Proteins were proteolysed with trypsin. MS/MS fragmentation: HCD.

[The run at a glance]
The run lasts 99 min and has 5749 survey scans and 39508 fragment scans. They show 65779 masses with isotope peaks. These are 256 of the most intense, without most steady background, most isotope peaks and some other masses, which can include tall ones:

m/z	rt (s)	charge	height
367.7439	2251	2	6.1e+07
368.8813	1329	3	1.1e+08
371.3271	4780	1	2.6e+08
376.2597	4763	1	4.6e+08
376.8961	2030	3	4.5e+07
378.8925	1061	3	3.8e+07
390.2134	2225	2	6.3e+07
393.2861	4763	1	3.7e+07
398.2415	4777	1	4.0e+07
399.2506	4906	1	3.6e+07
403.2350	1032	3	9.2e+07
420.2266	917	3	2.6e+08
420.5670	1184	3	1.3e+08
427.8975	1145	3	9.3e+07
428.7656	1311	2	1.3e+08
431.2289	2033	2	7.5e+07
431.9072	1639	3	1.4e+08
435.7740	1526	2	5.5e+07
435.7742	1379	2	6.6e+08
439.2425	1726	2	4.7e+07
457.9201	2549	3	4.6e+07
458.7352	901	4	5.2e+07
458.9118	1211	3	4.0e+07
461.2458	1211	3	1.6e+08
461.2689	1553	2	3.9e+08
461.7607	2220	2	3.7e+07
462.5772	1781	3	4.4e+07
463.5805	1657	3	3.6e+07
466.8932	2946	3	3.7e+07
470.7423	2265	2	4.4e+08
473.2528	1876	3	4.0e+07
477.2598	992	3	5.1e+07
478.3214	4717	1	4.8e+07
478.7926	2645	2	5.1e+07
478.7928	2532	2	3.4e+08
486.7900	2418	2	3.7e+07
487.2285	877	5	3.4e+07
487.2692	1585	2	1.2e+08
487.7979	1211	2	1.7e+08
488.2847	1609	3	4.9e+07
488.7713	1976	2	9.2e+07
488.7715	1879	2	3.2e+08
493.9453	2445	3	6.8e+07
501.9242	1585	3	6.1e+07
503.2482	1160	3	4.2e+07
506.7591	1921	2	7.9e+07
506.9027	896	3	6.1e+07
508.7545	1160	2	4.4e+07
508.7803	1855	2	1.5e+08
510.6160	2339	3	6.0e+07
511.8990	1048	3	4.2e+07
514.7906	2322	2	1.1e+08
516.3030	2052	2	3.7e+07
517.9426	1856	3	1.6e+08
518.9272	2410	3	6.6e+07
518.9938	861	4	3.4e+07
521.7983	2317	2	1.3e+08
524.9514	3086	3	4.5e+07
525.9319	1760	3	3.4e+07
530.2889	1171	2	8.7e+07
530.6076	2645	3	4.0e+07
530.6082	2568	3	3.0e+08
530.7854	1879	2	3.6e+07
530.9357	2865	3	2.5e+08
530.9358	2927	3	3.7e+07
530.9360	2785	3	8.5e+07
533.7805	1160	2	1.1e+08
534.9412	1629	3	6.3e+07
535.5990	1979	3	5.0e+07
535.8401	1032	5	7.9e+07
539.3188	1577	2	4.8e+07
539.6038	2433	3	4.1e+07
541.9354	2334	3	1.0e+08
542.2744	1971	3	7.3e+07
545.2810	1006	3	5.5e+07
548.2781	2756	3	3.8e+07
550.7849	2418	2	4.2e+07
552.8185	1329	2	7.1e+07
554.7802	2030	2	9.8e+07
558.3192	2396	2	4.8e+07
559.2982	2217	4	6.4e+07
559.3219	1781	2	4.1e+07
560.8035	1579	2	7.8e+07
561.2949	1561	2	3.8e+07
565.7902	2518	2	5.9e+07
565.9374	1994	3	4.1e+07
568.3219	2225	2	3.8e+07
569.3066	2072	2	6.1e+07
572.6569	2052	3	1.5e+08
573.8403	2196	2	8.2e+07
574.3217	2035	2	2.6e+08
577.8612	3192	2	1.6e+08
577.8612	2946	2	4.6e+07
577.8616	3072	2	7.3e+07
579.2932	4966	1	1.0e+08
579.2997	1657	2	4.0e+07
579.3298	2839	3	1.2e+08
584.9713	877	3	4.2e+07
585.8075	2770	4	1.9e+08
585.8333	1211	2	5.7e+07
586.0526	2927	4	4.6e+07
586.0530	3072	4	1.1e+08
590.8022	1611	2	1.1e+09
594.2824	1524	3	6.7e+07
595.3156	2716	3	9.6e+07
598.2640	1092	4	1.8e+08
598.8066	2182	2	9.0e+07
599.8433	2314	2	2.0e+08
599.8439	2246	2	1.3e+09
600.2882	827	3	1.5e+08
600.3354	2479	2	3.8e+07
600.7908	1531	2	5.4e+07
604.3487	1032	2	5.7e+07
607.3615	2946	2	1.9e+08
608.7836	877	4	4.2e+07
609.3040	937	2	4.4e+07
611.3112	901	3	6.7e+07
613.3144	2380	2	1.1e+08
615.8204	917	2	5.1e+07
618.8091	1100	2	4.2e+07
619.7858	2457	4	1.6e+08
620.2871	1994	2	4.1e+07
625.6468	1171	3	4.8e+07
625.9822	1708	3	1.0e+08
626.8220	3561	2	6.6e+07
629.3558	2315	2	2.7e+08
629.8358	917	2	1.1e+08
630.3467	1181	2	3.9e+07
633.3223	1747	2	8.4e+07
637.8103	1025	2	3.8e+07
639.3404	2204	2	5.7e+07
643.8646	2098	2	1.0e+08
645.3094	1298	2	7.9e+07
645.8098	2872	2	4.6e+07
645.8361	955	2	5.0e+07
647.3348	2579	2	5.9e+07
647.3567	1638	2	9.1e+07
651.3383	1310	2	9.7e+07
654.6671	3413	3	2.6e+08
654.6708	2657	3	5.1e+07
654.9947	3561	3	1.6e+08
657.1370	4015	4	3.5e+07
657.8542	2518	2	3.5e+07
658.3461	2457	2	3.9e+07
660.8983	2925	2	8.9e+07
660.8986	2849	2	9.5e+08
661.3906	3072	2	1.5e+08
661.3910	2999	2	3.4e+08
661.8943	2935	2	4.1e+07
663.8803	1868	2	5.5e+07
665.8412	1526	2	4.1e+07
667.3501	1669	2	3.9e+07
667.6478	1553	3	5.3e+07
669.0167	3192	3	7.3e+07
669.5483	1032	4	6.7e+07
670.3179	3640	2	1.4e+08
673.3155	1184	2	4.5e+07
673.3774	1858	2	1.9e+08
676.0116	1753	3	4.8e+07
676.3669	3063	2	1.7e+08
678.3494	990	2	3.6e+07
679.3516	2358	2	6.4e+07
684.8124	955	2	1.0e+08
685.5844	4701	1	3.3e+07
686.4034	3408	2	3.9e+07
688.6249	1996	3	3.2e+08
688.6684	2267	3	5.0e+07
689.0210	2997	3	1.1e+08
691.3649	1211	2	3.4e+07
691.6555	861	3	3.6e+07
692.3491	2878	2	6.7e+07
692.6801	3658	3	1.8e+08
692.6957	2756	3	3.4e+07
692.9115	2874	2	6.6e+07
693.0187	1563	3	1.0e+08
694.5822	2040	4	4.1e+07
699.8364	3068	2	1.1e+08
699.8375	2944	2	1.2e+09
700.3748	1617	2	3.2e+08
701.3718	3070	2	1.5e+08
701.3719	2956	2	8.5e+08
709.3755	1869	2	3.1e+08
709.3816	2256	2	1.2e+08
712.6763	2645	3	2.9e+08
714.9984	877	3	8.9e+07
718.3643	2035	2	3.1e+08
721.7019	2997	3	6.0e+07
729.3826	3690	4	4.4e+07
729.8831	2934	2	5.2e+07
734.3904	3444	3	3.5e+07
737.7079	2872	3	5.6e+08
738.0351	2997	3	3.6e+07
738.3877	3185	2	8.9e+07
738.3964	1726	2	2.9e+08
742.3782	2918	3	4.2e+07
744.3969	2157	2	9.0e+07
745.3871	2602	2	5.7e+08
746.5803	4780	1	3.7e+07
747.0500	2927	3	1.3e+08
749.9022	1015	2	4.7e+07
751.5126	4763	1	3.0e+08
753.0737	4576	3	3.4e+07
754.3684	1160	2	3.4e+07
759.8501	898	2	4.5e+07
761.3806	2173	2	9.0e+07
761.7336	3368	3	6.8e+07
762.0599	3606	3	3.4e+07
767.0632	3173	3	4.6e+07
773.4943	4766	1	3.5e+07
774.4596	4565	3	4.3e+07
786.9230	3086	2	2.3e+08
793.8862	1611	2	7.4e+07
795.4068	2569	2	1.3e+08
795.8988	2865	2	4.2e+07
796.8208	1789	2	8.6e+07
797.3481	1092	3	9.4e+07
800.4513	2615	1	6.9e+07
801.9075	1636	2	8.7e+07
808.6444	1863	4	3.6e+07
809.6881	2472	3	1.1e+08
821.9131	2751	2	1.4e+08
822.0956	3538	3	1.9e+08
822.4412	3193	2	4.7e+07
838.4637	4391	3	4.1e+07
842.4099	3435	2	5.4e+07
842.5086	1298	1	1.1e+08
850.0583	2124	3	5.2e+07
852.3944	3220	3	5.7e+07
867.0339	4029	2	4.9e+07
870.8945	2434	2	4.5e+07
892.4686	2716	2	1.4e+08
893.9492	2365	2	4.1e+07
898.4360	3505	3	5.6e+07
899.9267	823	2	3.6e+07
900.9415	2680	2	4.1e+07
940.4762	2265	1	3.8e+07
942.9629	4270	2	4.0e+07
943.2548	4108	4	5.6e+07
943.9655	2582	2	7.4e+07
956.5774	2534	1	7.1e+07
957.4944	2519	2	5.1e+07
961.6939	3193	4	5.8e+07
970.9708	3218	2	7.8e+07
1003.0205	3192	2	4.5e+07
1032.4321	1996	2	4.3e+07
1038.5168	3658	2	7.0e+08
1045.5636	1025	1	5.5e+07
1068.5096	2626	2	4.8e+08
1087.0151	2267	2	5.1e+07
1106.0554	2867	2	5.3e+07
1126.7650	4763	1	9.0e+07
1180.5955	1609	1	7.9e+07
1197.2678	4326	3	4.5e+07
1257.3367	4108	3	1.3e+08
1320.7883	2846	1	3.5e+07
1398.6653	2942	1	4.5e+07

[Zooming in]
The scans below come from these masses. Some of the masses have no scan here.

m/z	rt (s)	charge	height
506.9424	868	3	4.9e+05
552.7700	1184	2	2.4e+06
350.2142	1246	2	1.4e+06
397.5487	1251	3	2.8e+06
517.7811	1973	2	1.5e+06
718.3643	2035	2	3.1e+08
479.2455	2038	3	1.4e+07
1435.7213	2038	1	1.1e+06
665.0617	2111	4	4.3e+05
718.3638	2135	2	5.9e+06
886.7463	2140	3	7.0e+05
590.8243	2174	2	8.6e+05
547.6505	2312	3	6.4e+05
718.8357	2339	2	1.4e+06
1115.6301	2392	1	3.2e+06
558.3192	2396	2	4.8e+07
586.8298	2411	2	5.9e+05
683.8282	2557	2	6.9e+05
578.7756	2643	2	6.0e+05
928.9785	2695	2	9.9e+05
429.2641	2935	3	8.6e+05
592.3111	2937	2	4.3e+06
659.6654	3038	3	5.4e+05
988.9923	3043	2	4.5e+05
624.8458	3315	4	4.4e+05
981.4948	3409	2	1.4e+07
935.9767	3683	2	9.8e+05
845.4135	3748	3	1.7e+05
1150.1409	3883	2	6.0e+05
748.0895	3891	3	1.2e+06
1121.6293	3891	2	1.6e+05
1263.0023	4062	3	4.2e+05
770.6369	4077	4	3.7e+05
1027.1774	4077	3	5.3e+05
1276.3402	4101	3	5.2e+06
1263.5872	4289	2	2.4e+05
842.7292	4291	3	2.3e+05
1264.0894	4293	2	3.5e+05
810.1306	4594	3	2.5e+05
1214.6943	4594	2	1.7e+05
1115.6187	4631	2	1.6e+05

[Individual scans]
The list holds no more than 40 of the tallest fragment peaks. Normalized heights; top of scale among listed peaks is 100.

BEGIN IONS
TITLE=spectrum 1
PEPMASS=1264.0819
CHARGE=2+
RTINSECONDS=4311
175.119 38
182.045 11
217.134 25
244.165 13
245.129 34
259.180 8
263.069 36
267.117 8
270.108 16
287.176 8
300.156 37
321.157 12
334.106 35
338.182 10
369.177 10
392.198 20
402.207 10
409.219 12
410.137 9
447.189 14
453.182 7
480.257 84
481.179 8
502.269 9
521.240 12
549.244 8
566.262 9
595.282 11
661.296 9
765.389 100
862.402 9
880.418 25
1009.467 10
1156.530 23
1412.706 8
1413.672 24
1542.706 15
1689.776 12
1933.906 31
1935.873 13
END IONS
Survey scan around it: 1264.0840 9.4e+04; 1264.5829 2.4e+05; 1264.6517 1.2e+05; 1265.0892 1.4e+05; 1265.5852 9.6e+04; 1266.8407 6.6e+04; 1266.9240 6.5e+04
Annotated peaks: 175.119 [y1], 217.134 [internal FP-CO], 245.129 [internal FP], 263.069 [internal DM[Oxidation]], 300.156 [b3], 321.157 [y2-NH3], 334.106 [internal ADM[Oxidation]], 338.182 [y2], 392.198 [internal FPF], 409.219 [y3], 410.137 [internal DM[Oxidation]F], 447.189 [b4], 480.257 [y4], 481.179 [internal ADM[Oxidation]F], 521.240 [internal PFFE], 595.282 [y5], 765.389 [y7], 862.402 [y8-H2O], 880.418 [y8], 1009.467 [y9], 1156.530 [y10], 1413.672 [y13], 1542.706 [y14], 1689.776 [y15], 1933.906 [y17]
Peptide matches:
* IADM[Oxidation]FPFFEGTVFEN[Deamidated]GIDAAYR (0.99)

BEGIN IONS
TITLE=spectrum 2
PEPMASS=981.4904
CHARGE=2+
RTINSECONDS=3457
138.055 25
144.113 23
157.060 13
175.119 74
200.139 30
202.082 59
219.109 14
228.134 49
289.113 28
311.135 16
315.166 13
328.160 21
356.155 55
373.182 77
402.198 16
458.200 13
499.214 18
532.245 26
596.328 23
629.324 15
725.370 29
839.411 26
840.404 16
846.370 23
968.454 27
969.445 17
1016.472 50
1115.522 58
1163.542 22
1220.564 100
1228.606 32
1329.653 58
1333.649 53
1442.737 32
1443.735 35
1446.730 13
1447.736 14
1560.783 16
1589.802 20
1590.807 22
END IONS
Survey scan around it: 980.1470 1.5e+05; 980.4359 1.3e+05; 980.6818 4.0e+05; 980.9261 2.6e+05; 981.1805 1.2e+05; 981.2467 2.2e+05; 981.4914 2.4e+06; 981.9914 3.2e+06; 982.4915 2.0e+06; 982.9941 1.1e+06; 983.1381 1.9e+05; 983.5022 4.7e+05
Annotated peaks: 157.060 [b2-H2O], 175.119 [y1], 289.113 [b3], 315.166 [internal SNL], 402.198 [b4], 499.214 [b5-NH3], 532.245 [y4], 629.324 [b6], 846.370 [y7], 1016.472 [y9], 1163.542 [y10], 1220.564 [y11], 1333.649 [y12], 1446.730 [y13], 1447.736 [y13 iso1], 1560.783 [y14]
Peptide matches:
* SSNLNLLGFGINAENNER (0.99)

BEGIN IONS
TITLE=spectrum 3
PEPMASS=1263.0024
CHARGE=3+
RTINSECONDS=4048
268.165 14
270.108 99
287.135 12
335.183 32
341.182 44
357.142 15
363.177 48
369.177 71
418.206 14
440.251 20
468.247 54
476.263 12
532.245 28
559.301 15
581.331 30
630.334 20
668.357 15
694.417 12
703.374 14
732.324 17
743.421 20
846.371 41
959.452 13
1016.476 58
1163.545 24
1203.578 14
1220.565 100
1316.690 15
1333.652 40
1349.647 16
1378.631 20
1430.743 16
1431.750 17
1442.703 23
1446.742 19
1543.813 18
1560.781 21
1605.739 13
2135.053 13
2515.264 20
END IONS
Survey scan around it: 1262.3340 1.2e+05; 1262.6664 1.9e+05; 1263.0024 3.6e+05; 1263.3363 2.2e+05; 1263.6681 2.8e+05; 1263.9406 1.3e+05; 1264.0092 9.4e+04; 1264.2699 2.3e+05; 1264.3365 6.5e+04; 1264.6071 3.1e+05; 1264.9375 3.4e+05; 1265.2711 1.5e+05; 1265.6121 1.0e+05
Annotated peaks: 287.135 [y2-NH3], 418.206 [y3], 532.245 [y4], 732.324 [y6], 846.371 [y7], 959.452 [y8], 1016.476 [y9]
Peptide matches:
* LSPGDVFVIPAGHPVAINASSDLNLIGLGINAENNER at M+3 (0.55)

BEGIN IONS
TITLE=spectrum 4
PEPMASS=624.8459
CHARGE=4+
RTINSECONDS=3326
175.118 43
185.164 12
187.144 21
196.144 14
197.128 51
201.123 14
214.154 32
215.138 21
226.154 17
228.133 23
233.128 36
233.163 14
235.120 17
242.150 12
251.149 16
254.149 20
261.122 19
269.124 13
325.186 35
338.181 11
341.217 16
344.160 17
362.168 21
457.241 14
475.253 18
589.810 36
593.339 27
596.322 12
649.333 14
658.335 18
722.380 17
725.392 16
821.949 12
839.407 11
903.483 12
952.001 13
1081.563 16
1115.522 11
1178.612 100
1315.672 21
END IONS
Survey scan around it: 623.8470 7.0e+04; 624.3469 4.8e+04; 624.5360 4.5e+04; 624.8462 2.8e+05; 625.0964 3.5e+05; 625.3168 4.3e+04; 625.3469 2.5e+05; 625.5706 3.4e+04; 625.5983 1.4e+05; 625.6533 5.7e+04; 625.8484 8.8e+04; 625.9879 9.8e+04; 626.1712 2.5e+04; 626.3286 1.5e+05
Annotated peaks: 175.118 [y1], 187.144 [internal TL-CO], 197.128 [internal PV], 214.154 [internal QL-CO], 215.138 [internal TL], 226.154 [a3], 228.133 [internal VQ], 233.128 [internal PY-CO], 235.120 [internal HP], 242.150 [internal QL], 251.149 [internal LH], 254.149 [b3], 261.122 [internal PY], 325.186 [internal PVQ], 341.217 [internal VQL], 344.160 [internal PYT-H2O], 362.168 [internal PYT], 457.241 [internal PSSK[Carbamidomethyl]], 475.253 [internal LPYT], 589.810 [y10++], 593.339 [y5], 649.333 [y11-H2O++], 658.335 [y11++], 722.380 [y6], 725.392 [internal PYTLLH], 821.949 [y14++], 903.483 [y15++], 952.001 [y16++], 1081.563 [y9], 1178.612 [y10], 1315.672 [y11]
Peptide matches:
* VGPVQLPYTLLHPSSK[Carbamidomethyl]EGLTFR (0.35)

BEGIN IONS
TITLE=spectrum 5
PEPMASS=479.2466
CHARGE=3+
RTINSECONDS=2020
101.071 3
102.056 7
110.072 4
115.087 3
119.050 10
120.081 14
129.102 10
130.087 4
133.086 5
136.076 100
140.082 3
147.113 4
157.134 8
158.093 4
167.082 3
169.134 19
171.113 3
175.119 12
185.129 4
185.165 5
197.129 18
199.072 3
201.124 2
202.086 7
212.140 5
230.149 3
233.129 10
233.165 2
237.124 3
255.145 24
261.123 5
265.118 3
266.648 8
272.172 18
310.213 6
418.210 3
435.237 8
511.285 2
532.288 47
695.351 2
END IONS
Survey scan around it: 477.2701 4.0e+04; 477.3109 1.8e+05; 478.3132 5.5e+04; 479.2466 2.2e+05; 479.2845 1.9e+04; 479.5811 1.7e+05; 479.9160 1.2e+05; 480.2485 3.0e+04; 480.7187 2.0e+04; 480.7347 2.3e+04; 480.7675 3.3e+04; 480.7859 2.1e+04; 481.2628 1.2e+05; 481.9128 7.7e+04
Annotated peaks: 102.056 [imm E], 136.076 [imm Y], 158.093 [y1-NH3], 169.134 [a2], 171.113 [internal LG], 175.119 [y1], 197.129 [b2], 233.129 [internal YP-CO], 237.124 [internal TY-CO], 255.145 [y2-NH3], 261.123 [internal YP], 265.118 [internal TY], 266.648 [y4++], 272.172 [y2], 310.213 [b3], 418.210 [y3-NH3], 435.237 [y3], 511.285 [b6], 532.288 [y4], 695.351 [y5]
Peptide matches:
* PVLGGSETYPYPR (0.99)

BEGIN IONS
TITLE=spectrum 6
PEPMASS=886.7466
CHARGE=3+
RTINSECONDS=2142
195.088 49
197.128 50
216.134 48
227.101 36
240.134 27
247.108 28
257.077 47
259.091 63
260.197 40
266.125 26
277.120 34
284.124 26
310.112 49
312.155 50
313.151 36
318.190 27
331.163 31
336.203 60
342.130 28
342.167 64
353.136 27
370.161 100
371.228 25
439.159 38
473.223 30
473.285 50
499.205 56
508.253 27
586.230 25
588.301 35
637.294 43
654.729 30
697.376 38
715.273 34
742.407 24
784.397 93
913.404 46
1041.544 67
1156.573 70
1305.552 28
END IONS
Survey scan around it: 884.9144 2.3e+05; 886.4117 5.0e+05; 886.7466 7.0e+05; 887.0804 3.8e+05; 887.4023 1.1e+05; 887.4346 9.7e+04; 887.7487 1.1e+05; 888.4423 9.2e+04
Annotated peaks: 310.112 [internal HGD], 312.155 [internal DPV], 318.190 [b3-H2O], 336.203 [b3], 439.159 [internal HGDE], 473.285 [y4], 508.253 [b5], 637.294 [b6], 697.376 [y6], 784.397 [y7], 913.404 [b8], 1041.544 [y10], 1156.573 [y11], 1305.552 [b11]
Peptide matches:
* VVHGDEFEYNDPVDGSISSHQGIR at M+1 (0.90)

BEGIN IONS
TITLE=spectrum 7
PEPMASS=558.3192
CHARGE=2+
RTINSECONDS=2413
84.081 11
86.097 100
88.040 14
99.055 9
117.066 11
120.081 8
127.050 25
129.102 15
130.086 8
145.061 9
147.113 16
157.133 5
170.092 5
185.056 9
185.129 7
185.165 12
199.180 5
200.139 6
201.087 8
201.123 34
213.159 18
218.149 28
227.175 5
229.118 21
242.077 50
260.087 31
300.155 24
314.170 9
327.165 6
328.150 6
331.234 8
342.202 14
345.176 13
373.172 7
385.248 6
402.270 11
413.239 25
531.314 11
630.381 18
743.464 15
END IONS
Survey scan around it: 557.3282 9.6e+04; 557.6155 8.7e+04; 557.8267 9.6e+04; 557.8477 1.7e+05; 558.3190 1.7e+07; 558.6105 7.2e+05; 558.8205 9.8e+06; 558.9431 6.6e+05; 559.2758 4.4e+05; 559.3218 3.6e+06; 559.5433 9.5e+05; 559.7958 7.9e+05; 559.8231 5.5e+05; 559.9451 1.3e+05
Annotated peaks: 84.081 [imm K-NH3], 86.097 [imm L/I], 88.040 [imm D], 117.066 [a2], 127.050 [b2-H2O], 129.102 [y1-H2O], 130.086 [y1-NH3], 145.061 [b2], 147.113 [y1], 157.133 [internal AI-CO], 185.129 [internal AI], 185.165 [internal LV-CO], 199.180 [internal IL-CO], 200.139 [y2-H2O], 201.087 [internal EA], 201.123 [y2-NH3], 213.159 [internal LV], 218.149 [y2], 227.175 [internal IL], 229.118 [internal DI], 242.077 [b3-H2O], 260.087 [b3], 300.155 [internal VEA], 314.170 [internal EAI], 331.234 [y3], 342.202 [internal DIL], 345.176 [a4], 373.172 [b4], 385.248 [y4-NH3], 402.270 [y4], 413.239 [internal LVEA], 531.314 [y5], 630.381 [y6], 743.464 [y7]
Peptide matches:
* GSDILVEAIAK (0.99)

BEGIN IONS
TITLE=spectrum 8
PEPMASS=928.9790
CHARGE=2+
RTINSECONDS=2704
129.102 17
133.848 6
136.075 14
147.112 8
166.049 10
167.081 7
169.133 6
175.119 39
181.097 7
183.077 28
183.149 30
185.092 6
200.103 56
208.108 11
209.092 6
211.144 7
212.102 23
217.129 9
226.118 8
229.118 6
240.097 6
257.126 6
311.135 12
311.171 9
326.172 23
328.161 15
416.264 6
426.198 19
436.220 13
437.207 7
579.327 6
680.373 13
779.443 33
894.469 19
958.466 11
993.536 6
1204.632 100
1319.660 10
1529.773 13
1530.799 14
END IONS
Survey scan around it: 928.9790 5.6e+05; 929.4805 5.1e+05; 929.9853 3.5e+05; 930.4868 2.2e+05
Annotated peaks: 136.075 [imm Y], 175.119 [y1], 183.077 [b2-NH3], 183.149 [internal PI-CO], 200.103 [b2], 211.144 [internal PI], 212.102 [internal PN], 226.118 [internal QP], 229.118 [internal ID], 257.126 [internal QQ], 311.135 [b3-NH3], 311.171 [internal PNV], 326.172 [internal PID], 328.161 [b3], 416.264 [y4], 426.198 [internal DPNV], 579.327 [y5], 680.373 [y6], 779.443 [y7], 894.469 [y8], 993.536 [y9], 1204.632 [y11], 1319.660 [y12]
Peptide matches:
* AQQPIDPNVDVTYAGLR (0.99)

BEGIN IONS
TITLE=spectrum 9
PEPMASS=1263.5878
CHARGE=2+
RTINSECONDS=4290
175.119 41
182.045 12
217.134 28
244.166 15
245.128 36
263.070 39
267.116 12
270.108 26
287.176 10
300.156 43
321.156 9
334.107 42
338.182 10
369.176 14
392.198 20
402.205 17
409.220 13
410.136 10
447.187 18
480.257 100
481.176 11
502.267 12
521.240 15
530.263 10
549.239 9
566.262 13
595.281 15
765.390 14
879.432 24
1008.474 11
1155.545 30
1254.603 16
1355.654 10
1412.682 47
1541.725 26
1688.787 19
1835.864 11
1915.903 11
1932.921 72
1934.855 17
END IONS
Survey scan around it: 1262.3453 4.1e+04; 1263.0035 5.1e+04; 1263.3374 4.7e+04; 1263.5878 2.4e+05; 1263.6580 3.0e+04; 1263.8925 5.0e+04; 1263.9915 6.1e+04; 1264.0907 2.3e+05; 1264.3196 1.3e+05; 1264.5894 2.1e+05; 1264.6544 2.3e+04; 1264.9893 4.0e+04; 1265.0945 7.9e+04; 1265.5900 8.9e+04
Against scan 1, this peptide measures about 0.99 Da lighter. The peaks in common include scan 1's b3, b4, y1, y2, y3, y4, y5 and y7. Moved by the same mass: scan 1's y8 to 879.432, y9 to 1008.474, y10 to 1155.545, y13 to 1412.682, y14 to 1541.725.
Annotated peaks: 175.119 [y1], 217.134 [internal FP-CO], 245.128 [internal FP], 263.070 [internal DM[Oxidation]], 300.156 [b3], 321.156 [y2-NH3], 334.107 [internal ADM[Oxidation]], 338.182 [y2], 392.198 [internal FPF], 409.220 [y3], 410.136 [internal DM[Oxidation]F], 447.187 [b4], 480.257 [y4], 481.176 [internal ADM[Oxidation]F], 521.240 [internal PFFE], 530.263 [b5-CH4SO], 595.281 [y5], 765.390 [y7], 879.432 [y8], 1008.474 [y9], 1155.545 [y10], 1254.603 [y11], 1355.654 [y12], 1412.682 [y13], 1541.725 [y14], 1688.787 [y15], 1835.864 [y16], 1915.903 [y17-NH3], 1932.921 [y17]
Peptide matches:
* IADM[Oxidation]FPFFEGTVFENGIDAAYR (0.99)

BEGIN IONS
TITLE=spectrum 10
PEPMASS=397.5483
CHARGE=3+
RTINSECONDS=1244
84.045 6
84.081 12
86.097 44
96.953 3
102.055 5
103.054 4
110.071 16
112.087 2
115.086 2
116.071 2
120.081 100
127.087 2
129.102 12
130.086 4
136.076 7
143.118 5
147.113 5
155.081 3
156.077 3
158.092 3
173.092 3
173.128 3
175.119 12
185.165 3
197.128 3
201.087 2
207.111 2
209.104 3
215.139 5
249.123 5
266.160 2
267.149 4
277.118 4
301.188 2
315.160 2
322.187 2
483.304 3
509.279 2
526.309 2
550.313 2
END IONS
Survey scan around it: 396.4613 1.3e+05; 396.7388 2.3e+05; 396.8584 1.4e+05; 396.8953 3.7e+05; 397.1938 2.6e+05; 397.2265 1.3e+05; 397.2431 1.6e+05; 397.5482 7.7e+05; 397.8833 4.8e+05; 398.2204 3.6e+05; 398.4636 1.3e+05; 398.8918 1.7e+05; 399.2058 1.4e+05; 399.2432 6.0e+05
Annotated peaks: no assignments
Peptide matches: unknown

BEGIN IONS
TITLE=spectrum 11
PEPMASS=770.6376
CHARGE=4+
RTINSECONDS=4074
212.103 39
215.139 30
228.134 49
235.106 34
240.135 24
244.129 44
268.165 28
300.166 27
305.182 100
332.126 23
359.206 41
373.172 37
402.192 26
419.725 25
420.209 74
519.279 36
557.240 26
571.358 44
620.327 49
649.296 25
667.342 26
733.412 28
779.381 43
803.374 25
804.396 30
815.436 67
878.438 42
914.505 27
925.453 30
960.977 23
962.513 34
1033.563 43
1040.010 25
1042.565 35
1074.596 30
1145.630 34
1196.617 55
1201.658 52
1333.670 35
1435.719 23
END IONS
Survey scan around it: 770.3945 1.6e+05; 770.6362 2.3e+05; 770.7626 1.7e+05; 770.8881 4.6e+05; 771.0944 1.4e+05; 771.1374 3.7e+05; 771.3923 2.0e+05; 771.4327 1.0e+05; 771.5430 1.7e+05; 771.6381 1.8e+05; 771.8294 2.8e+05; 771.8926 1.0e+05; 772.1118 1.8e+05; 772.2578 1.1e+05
Annotated peaks: 215.139 [internal LT], 235.106 [internal YA], 244.129 [b3], 300.166 [internal AGK[Carbamyl]], 305.182 [y3], 332.126 [internal AEM], 373.172 [b4], 402.192 [b8++], 420.209 [y4], 519.279 [y5], 557.240 [b6-H2O], 620.327 [y6], 667.342 [y12++], 733.412 [y7], 779.381 [b16-NH3++], 803.374 [b8], 925.453 [y17++], 960.977 [y18++], 962.513 [y9], 1033.563 [y10], 1040.010 [y20++], 1196.617 [y11], 1333.670 [y12]
Peptide matches:
* TAAEMAGK[Carbamyl]VVSAAGWTATHYATQLTVDGTK (0.90)

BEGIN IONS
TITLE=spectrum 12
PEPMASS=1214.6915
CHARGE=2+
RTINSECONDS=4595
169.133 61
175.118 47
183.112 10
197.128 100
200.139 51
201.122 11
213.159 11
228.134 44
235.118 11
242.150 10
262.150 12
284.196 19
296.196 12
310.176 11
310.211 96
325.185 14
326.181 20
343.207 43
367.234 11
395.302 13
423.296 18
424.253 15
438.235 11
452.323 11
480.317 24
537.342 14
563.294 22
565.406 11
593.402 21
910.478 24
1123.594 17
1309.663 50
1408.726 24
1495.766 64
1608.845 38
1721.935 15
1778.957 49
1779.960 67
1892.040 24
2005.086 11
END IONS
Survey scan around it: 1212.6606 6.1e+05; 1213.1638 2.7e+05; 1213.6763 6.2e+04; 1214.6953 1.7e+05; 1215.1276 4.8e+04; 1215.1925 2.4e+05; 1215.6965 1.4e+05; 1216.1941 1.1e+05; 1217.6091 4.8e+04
Annotated peaks: 169.133 [internal PV-CO], 175.118 [y1], 183.112 [internal LS-H2O], 197.128 [internal PV], 200.139 [a2], 201.122 [internal LS], 213.159 [internal VL], 228.134 [b2], 284.196 [internal LLG], 310.211 [internal IPV], 325.185 [b3], 326.181 [y3-NH3], 343.207 [y3], 423.296 [internal IPVL], 424.253 [b4], 480.317 [internal PVLLG], 537.342 [b5], 563.294 [y5], 593.402 [internal PVLLGL], 910.478 [y8], 1123.594 [y10], 1309.663 [y11], 1408.726 [y12], 1495.766 [y13], 1608.845 [y14], 1721.935 [y15], 1778.957 [y16], 1779.960 [y16 iso1], 1892.040 [y17]
Peptide matches:
* NIPVLLGLLSVWNVSFLGYPAR (0.99)

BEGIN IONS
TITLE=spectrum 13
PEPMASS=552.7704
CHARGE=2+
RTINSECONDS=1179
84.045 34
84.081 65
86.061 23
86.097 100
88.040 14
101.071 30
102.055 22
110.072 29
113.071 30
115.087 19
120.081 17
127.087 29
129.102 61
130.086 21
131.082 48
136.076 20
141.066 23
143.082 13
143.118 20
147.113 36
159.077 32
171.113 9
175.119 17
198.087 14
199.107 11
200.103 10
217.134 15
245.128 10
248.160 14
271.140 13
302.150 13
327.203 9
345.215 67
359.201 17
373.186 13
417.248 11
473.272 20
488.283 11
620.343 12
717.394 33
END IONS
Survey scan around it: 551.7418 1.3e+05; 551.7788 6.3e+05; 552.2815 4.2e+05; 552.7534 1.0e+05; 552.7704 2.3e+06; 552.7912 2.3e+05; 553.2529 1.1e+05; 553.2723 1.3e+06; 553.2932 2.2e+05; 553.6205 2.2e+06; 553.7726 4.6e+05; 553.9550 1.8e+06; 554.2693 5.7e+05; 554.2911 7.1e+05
Annotated peaks: 84.081 [imm K-NH3], 88.040 [imm D], 120.081 [imm F], 129.102 [y1-H2O], 130.086 [y1-NH3], 131.082 [a2], 141.066 [b2-H2O], 147.113 [y1], 159.077 [b2], 198.087 [b3-H2O], 248.160 [y2], 302.150 [internal PFG], 327.203 [y3-H2O], 345.215 [y3], 359.201 [y7++], 373.186 [internal PFGA], 473.272 [y5], 620.343 [y6], 717.394 [y7]
Peptide matches:
* GTGGDPFGAPTK (0.99)

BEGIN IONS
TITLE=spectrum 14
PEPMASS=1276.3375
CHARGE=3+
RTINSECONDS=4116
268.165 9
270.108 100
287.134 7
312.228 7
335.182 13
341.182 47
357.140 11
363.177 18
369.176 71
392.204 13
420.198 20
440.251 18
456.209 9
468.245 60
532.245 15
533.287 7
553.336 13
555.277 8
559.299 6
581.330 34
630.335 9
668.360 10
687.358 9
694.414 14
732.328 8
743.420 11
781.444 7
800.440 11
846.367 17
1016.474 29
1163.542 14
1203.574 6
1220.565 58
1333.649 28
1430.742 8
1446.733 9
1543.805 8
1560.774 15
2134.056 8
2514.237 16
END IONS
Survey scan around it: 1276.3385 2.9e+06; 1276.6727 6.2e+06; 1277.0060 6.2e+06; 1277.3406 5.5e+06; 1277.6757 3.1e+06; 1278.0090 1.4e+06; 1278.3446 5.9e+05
Annotated peaks: 287.134 [y2-NH3], 341.182 [b3], 532.245 [y4], 732.328 [y6], 846.367 [y7], 1016.474 [y9], 1430.742 [b14]
Peptide matches:
* [Carbamyl]-LSPGDVFVIPAGHPVAINASSDLNLIGLGINAENNER (0.25)

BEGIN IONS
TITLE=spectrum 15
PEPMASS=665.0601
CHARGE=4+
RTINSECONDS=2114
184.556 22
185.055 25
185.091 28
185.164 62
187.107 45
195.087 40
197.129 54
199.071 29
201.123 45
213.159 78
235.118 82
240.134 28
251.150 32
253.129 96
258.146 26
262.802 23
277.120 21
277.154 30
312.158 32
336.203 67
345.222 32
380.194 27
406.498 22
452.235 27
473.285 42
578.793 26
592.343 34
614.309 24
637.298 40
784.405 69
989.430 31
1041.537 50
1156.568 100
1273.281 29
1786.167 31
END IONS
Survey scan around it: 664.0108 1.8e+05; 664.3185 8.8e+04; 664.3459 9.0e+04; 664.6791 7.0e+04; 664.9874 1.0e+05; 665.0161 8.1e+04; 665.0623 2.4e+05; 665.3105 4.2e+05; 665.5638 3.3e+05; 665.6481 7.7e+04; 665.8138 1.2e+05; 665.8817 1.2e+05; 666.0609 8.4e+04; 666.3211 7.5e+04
Annotated peaks: 240.134 [internal GSI-H2O], 258.146 [internal GSI], 312.158 [internal DPV], 336.203 [b3], 345.222 [y3], 473.285 [y4], 578.793 [y11++], 637.298 [b6], 784.405 [y7], 1041.537 [y10], 1156.568 [y11]
Peptide matches:
* VVHGDEFEYNDPVDGSISSHQGIR (0.90)

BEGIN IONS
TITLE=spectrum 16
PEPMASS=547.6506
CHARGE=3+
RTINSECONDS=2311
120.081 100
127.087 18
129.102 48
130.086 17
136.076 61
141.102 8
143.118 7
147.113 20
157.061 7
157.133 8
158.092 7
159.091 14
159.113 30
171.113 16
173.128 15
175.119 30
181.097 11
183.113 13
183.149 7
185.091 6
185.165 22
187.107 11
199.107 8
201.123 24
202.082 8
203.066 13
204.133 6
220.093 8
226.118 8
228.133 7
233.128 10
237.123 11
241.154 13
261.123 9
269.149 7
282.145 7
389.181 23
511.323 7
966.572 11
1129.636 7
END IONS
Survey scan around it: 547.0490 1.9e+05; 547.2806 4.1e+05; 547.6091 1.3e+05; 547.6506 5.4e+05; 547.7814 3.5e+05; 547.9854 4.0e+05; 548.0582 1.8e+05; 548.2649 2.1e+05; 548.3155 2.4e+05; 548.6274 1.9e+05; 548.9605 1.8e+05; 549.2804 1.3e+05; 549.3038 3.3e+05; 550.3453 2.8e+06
Annotated peaks: 129.102 [y1-H2O], 130.086 [y1-NH3], 136.076 [imm Y], 147.113 [y1], 159.113 [y3++], 185.165 [a2], 187.107 [y2-NH3], 204.133 [y2], 511.323 [y5], 966.572 [y9], 1129.636 [y10]
Peptide matches:
* VLPTTYGELRPPLGK (0.90)

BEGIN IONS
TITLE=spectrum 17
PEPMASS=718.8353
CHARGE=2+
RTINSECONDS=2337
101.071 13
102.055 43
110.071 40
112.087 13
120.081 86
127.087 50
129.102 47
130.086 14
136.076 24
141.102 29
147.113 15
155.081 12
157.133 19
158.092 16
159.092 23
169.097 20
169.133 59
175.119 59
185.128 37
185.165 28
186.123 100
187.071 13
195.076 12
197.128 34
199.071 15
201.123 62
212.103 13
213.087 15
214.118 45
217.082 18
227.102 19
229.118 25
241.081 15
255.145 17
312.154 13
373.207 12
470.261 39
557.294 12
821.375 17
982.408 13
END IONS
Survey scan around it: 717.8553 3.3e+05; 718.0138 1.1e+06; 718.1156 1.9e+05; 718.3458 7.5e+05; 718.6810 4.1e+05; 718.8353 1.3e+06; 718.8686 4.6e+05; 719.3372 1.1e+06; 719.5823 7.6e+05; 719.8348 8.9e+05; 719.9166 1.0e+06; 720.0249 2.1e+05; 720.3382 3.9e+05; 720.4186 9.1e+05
Annotated peaks: 101.071 [imm Q], 102.055 [imm E], 112.087 [imm R-NH3], 120.081 [imm F], 158.092 [y1-NH3], 175.119 [y1], 186.123 [a2], 214.118 [b2], 470.261 [internal VIQE], 982.408 [y8]
Peptide matches:
* NVIQEEEESFGR (0.90)

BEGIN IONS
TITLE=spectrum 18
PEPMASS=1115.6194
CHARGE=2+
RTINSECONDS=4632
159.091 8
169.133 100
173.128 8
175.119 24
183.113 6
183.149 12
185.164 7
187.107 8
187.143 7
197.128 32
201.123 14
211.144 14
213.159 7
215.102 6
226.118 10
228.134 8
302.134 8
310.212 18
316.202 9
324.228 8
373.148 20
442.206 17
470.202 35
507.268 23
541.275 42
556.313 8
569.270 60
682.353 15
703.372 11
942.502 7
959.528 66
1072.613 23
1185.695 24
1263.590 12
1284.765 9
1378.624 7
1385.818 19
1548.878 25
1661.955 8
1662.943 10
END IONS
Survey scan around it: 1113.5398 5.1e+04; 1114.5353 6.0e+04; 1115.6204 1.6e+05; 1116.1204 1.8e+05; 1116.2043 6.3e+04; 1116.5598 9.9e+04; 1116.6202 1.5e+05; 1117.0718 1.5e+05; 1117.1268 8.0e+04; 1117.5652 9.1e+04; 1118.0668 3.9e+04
Annotated peaks: 169.133 [internal PV-CO], 173.128 [internal TV-CO], 175.119 [y1], 183.113 [internal TV-H2O], 183.149 [internal LP-CO], 185.164 [internal VI-CO], 197.128 [internal PV], 201.123 [internal TV], 211.144 [internal LP], 213.159 [internal VI], 310.212 [internal PVI], 324.228 [internal LLP], 373.148 [b3], 442.206 [a4], 470.202 [b4], 507.268 [y4], 541.275 [a5], 569.270 [b5], 682.353 [b6], 942.502 [y8-NH3], 959.528 [y8], 1072.613 [y9], 1185.695 [y10], 1284.765 [y11], 1385.818 [y12], 1548.878 [y13], 1661.955 [y14]
Peptide matches:
* [Carbamyl]-QNSPVIYTVLLPLLEGQFR (0.90)

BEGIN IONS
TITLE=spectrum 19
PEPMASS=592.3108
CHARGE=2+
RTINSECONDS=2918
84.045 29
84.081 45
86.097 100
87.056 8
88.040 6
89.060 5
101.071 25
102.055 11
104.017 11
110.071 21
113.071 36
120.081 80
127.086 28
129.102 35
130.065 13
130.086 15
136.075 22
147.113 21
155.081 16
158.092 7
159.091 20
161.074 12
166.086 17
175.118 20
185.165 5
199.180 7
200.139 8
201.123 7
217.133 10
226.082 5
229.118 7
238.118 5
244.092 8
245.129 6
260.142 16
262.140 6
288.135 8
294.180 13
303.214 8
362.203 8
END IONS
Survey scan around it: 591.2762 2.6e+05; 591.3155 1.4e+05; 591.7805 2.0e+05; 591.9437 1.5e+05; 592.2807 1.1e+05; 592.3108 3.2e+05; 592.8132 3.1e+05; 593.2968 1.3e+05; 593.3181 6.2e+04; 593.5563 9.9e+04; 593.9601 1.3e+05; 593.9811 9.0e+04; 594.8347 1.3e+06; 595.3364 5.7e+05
Annotated peaks: 84.081 [imm K-NH3], 86.097 [imm L/I], 120.081 [imm F], 127.086 [a2], 129.102 [y1-H2O], 130.086 [y1-NH3], 136.075 [imm Y], 147.113 [y1], 155.081 [b2], 200.139 [y2-H2O], 201.123 [y2-NH3], 217.133 [internal PF-CO], 245.129 [internal PF], 362.203 [y4]
Peptide matches:
* PGPFYFISGAK (0.45)

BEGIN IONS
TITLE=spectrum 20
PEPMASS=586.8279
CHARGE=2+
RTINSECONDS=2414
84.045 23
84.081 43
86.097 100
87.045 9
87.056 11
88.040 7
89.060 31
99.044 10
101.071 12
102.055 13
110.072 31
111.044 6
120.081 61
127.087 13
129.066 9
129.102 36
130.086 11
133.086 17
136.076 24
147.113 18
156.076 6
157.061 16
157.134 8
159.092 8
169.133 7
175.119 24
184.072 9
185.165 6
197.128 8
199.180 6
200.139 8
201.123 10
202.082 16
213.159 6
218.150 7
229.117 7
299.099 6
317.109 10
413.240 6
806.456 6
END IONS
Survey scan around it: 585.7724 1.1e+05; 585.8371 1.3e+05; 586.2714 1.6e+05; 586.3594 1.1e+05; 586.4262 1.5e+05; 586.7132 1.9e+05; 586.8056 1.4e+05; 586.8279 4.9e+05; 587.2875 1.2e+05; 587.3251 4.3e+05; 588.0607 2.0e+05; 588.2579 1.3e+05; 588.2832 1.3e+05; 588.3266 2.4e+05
Annotated peaks: 84.045 [imm E-H2O], 84.081 [imm K-NH3], 86.097 [imm L/I], 87.056 [a1], 88.040 [imm D], 102.055 [imm E], 129.102 [y1-H2O], 130.086 [y1-NH3], 147.113 [y1], 184.072 [b2-H2O], 200.139 [y2-H2O], 201.123 [y2-NH3], 202.082 [b2], 218.150 [y2], 299.099 [b3-H2O], 317.109 [b3], 413.240 [internal LVEA]
Peptide matches:
* [Carbamidomethyl]-GSDILVEAIAK (0.35)

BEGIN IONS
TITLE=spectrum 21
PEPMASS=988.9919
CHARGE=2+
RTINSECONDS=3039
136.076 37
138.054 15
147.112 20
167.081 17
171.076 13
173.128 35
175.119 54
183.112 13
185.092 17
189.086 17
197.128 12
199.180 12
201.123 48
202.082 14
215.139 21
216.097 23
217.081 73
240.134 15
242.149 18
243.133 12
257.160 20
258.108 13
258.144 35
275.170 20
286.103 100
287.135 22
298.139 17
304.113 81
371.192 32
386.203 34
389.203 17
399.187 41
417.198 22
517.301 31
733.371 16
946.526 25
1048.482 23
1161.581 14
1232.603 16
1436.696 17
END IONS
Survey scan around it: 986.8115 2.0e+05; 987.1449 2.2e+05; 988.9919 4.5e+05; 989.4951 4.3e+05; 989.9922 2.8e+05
Annotated peaks: 147.112 [y1], 173.128 [internal SL-CO], 183.112 [internal SL-H2O], 189.086 [a2], 201.123 [internal SL], 202.082 [internal SN], 215.139 [internal EL-CO], 216.097 [internal SQ], 217.081 [b2], 243.133 [internal EL], 257.160 [y2-H2O], 258.108 [internal EQ], 258.144 [y2-NH3], 275.170 [y2], 286.103 [b3-H2O], 287.135 [internal SQA], 304.113 [b3], 371.192 [internal LEQ], 386.203 [y3-H2O], 389.203 [a4], 399.187 [b4-H2O], 417.198 [b4], 517.301 [y4], 733.371 [y6], 1048.482 [y9], 1161.581 [y10], 1232.603 [y11]
Peptide matches:
* TDSLLSQALSNNSELEQK (0.99)

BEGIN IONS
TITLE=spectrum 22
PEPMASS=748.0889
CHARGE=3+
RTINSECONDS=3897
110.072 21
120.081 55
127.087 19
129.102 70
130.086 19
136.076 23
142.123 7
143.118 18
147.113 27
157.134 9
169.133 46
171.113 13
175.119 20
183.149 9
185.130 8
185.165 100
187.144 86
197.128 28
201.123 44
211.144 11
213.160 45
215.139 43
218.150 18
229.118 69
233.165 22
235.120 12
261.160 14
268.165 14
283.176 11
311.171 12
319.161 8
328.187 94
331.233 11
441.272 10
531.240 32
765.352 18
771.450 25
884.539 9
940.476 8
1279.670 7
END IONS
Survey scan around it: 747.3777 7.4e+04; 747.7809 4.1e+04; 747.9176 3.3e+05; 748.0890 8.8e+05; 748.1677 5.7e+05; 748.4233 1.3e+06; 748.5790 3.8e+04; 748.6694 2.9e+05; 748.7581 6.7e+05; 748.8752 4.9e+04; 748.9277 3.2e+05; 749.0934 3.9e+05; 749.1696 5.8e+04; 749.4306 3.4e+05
Annotated peaks: 120.081 [imm F], 129.102 [y1-H2O], 130.086 [y1-NH3], 147.113 [y1], 185.165 [a2], 201.123 [y2-NH3], 213.160 [b2], 218.150 [y2], 283.176 [internal PGK], 311.171 [internal PVN], 328.187 [b3], 331.233 [y3], 441.272 [b4], 940.476 [y8], 1279.670 [y12]
Peptide matches:
* LVDLVIPVNGPGKFEAFDLAK (0.90)

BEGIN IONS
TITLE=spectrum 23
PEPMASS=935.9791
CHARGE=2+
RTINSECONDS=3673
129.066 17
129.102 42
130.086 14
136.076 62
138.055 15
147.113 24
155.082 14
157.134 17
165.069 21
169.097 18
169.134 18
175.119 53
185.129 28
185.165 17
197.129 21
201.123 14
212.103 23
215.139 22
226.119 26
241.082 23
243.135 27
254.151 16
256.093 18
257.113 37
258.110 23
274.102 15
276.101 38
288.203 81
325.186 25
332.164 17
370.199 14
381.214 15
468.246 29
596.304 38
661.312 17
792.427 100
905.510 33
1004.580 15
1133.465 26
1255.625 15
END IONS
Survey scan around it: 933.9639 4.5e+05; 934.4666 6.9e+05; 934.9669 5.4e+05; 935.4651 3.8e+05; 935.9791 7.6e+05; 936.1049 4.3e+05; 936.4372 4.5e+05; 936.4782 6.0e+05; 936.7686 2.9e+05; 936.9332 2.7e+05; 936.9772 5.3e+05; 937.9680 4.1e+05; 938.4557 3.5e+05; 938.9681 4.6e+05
Annotated peaks: 129.102 [y1-H2O], 130.086 [y1-NH3], 147.113 [y1], 157.134 [a2], 185.129 [b2], 254.151 [internal PVG], 325.186 [internal PVGA], 332.164 [b3], 381.214 [y3], 468.246 [y4], 596.304 [y6], 792.427 [y8], 905.510 [y9], 1004.580 [y10]
Peptide matches:
* LAM[Oxidation]QEFMVLPVGASSFK (0.80)
* LAMQEFM[Oxidation]VLPVGASSFK (0.15)
Same sequence; the site is what is uncertain.

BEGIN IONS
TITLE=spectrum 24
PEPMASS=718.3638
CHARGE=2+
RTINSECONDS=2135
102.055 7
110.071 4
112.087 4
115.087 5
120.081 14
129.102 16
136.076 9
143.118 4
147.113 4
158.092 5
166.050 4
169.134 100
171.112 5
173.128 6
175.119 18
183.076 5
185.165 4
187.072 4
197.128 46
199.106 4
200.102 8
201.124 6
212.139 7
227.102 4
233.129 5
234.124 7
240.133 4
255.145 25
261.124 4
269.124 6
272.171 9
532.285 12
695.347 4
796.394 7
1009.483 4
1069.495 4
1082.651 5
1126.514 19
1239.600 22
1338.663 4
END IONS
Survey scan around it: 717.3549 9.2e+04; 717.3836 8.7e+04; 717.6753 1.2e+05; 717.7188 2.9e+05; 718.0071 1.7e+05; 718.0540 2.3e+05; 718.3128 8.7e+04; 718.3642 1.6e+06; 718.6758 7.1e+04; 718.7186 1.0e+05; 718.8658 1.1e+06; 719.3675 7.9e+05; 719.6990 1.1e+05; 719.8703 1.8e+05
Same neutral mass as scan 5, at another charge, but 2 min later. The peaks in common include that scan's b2, y1, y2, y4 and y5.
Annotated peaks: 102.055 [imm E], 112.087 [imm R-NH3], 136.076 [imm Y], 143.118 [internal LG-CO], 158.092 [y1-NH3], 169.134 [a2], 171.112 [internal LG], 175.119 [y1], 197.128 [b2], 233.129 [internal YP-CO], 255.145 [y2-NH3], 261.124 [internal YP], 272.171 [y2], 532.285 [y4], 695.347 [y5], 796.394 [y6], 1069.495 [y9], 1126.514 [y10], 1239.600 [y11], 1338.663 [y12]
Peptide matches:
* PVLGGSETYPYPR (0.99)

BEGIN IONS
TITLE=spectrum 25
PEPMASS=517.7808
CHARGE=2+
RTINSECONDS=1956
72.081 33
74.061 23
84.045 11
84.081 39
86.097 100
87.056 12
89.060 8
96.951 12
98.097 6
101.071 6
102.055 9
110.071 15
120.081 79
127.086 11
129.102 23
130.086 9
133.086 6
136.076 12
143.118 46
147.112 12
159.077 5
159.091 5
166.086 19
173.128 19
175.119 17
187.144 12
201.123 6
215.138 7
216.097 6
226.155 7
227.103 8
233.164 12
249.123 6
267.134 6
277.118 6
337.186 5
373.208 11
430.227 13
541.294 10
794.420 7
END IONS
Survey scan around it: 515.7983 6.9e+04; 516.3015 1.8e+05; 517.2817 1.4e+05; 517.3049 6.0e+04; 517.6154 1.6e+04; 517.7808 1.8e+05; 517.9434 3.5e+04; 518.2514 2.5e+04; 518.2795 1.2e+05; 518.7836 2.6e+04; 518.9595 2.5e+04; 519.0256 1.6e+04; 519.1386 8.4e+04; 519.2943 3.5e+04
Annotated peaks: 72.081 [imm V], 74.061 [imm T], 84.045 [imm E-H2O], 84.081 [imm K-NH3], 86.097 [imm L/I], 87.056 [imm N], 102.055 [imm E], 120.081 [imm F], 166.086 [y1], 216.097 [internal NT], 226.155 [b2], 227.103 [internal PE], 249.123 [y2-H2O], 267.134 [y2], 337.186 [b3-H2O], 541.294 [b5]
Peptide matches:
* KPESVLNTF (0.70)

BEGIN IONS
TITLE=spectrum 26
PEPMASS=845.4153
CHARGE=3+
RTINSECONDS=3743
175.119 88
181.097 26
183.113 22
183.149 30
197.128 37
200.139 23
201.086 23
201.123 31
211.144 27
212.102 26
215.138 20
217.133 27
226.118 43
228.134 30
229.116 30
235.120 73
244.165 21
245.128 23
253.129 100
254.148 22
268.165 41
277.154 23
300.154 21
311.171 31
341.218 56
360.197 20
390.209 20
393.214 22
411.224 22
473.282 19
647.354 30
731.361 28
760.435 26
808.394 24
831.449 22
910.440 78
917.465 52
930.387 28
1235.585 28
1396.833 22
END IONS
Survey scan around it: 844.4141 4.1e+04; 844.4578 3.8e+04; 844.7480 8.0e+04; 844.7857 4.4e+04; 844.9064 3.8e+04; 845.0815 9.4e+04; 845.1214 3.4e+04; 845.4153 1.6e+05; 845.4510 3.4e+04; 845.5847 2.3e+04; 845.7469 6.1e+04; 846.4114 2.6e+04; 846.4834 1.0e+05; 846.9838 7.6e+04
Annotated peaks: 175.119 [y1], 183.113 [b2-H2O], 201.123 [b2], 228.134 [internal IGG], 300.154 [internal EIG], 311.171 [b3-H2O], 360.197 [y4], 473.282 [y5], 731.361 [y7], 917.465 [y9]
Peptide matches:
* LSQPNPDDLGYVDSISVEEIGGAR at M+3 (0.85)

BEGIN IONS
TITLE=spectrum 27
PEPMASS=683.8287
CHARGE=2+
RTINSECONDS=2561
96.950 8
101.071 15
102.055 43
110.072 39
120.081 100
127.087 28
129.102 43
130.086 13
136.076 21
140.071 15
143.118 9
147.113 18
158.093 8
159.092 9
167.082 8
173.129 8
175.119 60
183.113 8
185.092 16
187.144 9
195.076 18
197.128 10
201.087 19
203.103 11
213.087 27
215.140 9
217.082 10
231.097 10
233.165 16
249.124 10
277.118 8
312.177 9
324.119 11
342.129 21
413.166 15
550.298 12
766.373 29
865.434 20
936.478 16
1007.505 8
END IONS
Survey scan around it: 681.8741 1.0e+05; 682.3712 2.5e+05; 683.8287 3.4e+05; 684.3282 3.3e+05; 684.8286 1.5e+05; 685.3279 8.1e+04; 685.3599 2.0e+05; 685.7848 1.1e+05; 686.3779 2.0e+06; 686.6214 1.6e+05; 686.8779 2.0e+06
Annotated peaks: 102.055 [a1], 120.081 [imm F], 158.093 [y1-NH3], 175.119 [y1], 201.087 [internal EA], 203.103 [a2], 213.087 [b2-H2O], 217.082 [internal SE], 231.097 [b2], 249.124 [internal EF-CO], 277.118 [internal EF], 342.129 [b3-H2O], 413.166 [b4-H2O], 550.298 [y4], 766.373 [y6], 865.434 [y7], 936.478 [y8]
Peptide matches:
* ETEAAVSEFLDR (0.99)

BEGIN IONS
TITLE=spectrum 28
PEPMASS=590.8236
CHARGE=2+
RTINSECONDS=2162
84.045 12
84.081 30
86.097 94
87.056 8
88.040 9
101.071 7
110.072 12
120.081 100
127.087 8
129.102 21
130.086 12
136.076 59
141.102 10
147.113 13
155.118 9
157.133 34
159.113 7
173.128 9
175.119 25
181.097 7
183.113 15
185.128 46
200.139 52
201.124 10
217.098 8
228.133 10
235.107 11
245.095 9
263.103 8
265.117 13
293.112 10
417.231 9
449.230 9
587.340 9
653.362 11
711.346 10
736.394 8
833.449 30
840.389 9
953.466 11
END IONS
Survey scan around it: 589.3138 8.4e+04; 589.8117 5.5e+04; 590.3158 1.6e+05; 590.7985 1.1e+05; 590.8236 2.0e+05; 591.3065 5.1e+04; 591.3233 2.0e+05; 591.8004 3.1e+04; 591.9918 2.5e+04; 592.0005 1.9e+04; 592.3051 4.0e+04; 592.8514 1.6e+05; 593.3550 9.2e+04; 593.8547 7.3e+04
Annotated peaks: 86.097 [imm L/I], 136.076 [imm Y], 157.133 [a2], 175.119 [y1], 185.128 [b2], 417.231 [y7-CH4SO++], 449.230 [y7++], 653.362 [y5], 736.394 [y6-CH4SO], 833.449 [y7-CH4SO]
Peptide matches:
* ALVPM[Oxidation]IYTTR (0.90)

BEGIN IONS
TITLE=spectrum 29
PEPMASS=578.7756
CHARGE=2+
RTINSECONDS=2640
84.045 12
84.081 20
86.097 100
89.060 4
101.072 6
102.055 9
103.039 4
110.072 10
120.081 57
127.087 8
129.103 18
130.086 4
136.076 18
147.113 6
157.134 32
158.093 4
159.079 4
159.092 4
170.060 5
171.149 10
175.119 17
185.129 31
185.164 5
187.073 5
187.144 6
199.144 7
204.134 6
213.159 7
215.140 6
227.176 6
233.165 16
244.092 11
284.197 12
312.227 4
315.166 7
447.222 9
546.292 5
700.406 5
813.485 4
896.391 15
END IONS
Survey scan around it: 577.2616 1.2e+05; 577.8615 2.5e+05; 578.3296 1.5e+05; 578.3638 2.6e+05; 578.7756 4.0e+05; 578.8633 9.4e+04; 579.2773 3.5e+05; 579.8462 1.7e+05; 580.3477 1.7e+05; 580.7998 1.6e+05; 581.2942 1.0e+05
Annotated peaks: 84.045 [imm E-H2O], 86.097 [imm L/I], 102.055 [imm E], 120.081 [imm F], 136.076 [imm Y], 158.093 [y1-NH3], 159.092 [imm W], 175.119 [y1], 233.165 [a2], 896.391 [y7]
Peptide matches:
* LFGGYEWER (0.90)

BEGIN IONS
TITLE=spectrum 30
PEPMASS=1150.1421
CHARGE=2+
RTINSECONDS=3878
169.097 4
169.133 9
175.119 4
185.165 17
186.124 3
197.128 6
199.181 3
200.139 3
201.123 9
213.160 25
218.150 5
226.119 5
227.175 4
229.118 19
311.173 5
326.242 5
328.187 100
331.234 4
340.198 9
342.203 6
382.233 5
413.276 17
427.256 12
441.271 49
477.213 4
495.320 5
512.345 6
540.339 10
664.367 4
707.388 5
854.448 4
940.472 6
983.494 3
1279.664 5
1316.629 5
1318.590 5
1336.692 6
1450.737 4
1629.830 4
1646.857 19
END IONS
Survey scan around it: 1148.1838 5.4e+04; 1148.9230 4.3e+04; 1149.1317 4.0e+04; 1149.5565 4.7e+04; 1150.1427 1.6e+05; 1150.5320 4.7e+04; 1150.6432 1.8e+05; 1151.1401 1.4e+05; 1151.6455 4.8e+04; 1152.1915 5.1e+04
Compared with scan 22, the neutral mass is about 57.02 Da heavier. Shared peaks include scan 22's b2, b3, b4, y2, y3 and y8. Moved by the same mass: that scan's y12 to 1336.692.
Annotated peaks: 169.133 [internal PV-CO], 185.165 [a2], 197.128 [internal PV], 200.139 [y2-H2O], 201.123 [y2-NH3], 213.160 [b2], 218.150 [y2], 229.118 [internal DL], 311.173 [internal PVN], 326.242 [internal LVI], 328.187 [b3], 331.234 [y3], 340.198 [internal PGK[Carbamidomethyl]], 413.276 [a4], 427.256 [internal VDLV], 441.271 [b4], 512.345 [a5], 540.339 [b5], 664.367 [y6], 940.472 [y8], 1279.664 [y11], 1336.692 [y12], 1450.737 [y13], 1629.830 [y15-NH3], 1646.857 [y15]
Peptide matches:
* LVDLVIPVNGPGK[Carbamidomethyl]FEAFDLAK (0.70)

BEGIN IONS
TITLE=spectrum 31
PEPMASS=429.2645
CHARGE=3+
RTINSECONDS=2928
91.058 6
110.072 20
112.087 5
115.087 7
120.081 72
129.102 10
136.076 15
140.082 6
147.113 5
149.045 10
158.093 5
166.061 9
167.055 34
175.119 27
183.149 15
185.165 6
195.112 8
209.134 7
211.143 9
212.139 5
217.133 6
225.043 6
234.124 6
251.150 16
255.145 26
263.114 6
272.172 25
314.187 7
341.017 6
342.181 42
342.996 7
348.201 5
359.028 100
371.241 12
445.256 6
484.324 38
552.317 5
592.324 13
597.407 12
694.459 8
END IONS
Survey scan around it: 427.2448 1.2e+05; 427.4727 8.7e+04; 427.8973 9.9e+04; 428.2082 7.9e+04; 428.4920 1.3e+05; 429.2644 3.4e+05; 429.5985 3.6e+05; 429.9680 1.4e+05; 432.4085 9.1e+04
Annotated peaks: 110.072 [imm H], 112.087 [imm R-NH3], 120.081 [imm F], 158.093 [y1-NH3], 175.119 [y1], 183.149 [internal PL-CO], 195.112 [internal PP], 211.143 [internal PL], 251.150 [b2], 255.145 [y2-NH3], 272.172 [y2], 342.181 [internal PPF], 348.201 [b3], 371.241 [y3], 445.256 [b4], 484.324 [y4], 552.317 [internal PPFPL], 592.324 [b5], 597.407 [y5], 694.459 [y6]
Peptide matches:
* LHPPFPLLVPR (0.99)

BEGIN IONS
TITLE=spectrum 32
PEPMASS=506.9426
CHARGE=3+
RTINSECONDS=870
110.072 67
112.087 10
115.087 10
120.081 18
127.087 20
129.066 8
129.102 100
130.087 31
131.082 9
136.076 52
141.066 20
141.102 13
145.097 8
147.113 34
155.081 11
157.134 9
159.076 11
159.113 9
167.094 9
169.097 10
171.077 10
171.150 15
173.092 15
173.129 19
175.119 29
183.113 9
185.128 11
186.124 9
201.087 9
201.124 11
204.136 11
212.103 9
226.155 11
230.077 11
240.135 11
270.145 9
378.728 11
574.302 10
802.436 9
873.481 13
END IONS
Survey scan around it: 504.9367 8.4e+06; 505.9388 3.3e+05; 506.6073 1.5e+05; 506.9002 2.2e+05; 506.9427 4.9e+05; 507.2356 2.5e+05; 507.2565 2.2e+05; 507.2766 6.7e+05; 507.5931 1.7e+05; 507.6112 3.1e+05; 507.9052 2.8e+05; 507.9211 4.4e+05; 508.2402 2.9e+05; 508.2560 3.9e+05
Annotated peaks: 129.102 [y1-H2O], 130.087 [y1-NH3], 145.097 [y3++], 147.113 [y1], 173.129 [a2], 183.113 [b2-H2O], 201.124 [b2], 270.145 [b3-H2O], 802.436 [y8], 873.481 [y9]
Peptide matches:
* ISSATSVAADK[Carbamidomethyl]AAAAK (0.30)
* ISSATSVAAD[Carbamidomethyl]KAAAAK (0.05)
Same sequence; the site is what is uncertain.

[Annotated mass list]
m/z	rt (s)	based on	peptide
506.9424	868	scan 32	ISSATSVAADK[Carbamidomethyl]AAAAK (only a guess)
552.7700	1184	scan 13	GTGGDPFGAPTK
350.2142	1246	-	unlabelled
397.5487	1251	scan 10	unlabelled
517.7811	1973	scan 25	KPESVLNTF (uncertain)
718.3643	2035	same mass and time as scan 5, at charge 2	PVLGGSETYPYPR
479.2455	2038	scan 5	PVLGGSETYPYPR
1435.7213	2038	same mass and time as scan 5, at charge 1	PVLGGSETYPYPR
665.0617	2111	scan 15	VVHGDEFEYNDPVDGSISSHQGIR
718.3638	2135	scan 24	PVLGGSETYPYPR
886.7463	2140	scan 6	VVHGDEFEYNDPVDGSISSHQGIR at M+1
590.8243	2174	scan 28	ALVPM[Oxidation]IYTTR
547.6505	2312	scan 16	VLPTTYGELRPPLGK
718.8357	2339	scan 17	NVIQEEEESFGR
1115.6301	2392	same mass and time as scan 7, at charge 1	GSDILVEAIAK
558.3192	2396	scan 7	GSDILVEAIAK
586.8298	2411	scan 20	[Carbamidomethyl]-GSDILVEAIAK (only a guess)
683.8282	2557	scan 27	ETEAAVSEFLDR
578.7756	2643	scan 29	LFGGYEWER
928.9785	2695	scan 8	AQQPIDPNVDVTYAGLR
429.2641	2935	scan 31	LHPPFPLLVPR
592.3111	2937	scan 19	PGPFYFISGAK (only a guess)
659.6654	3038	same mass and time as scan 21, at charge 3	TDSLLSQALSNNSELEQK
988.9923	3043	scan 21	TDSLLSQALSNNSELEQK
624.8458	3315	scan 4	VGPVQLPYTLLHPSSK[Carbamidomethyl]EGLTFR (only a guess)
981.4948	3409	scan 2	SSNLNLLGFGINAENNER
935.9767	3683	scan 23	LAM[Oxidation]QEFMVLPVGASSFK (site uncertain)
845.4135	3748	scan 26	LSQPNPDDLGYVDSISVEEIGGAR at M+3
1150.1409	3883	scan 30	LVDLVIPVNGPGK[Carbamidomethyl]FEAFDLAK (uncertain)
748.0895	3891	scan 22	LVDLVIPVNGPGKFEAFDLAK
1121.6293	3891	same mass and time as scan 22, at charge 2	LVDLVIPVNGPGKFEAFDLAK
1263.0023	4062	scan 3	LSPGDVFVIPAGHPVAINASSDLNLIGLGINAENNER at M+3 (uncertain)
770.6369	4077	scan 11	TAAEMAGK[Carbamyl]VVSAAGWTATHYATQLTVDGTK
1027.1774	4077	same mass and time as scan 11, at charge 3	TAAEMAGK[Carbamyl]VVSAAGWTATHYATQLTVDGTK
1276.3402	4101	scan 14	[Carbamyl]-LSPGDVFVIPAGHPVAINASSDLNLIGLGINAENNER (only a guess)
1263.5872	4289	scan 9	IADM[Oxidation]FPFFEGTVFENGIDAAYR
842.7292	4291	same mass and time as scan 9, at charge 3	IADM[Oxidation]FPFFEGTVFENGIDAAYR
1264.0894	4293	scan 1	IADM[Oxidation]FPFFEGTVFEN[Deamidated]GIDAAYR
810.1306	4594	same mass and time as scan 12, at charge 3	NIPVLLGLLSVWNVSFLGYPAR
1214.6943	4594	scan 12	NIPVLLGLLSVWNVSFLGYPAR
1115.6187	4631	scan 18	[Carbamyl]-QNSPVIYTVLLPLLEGQFR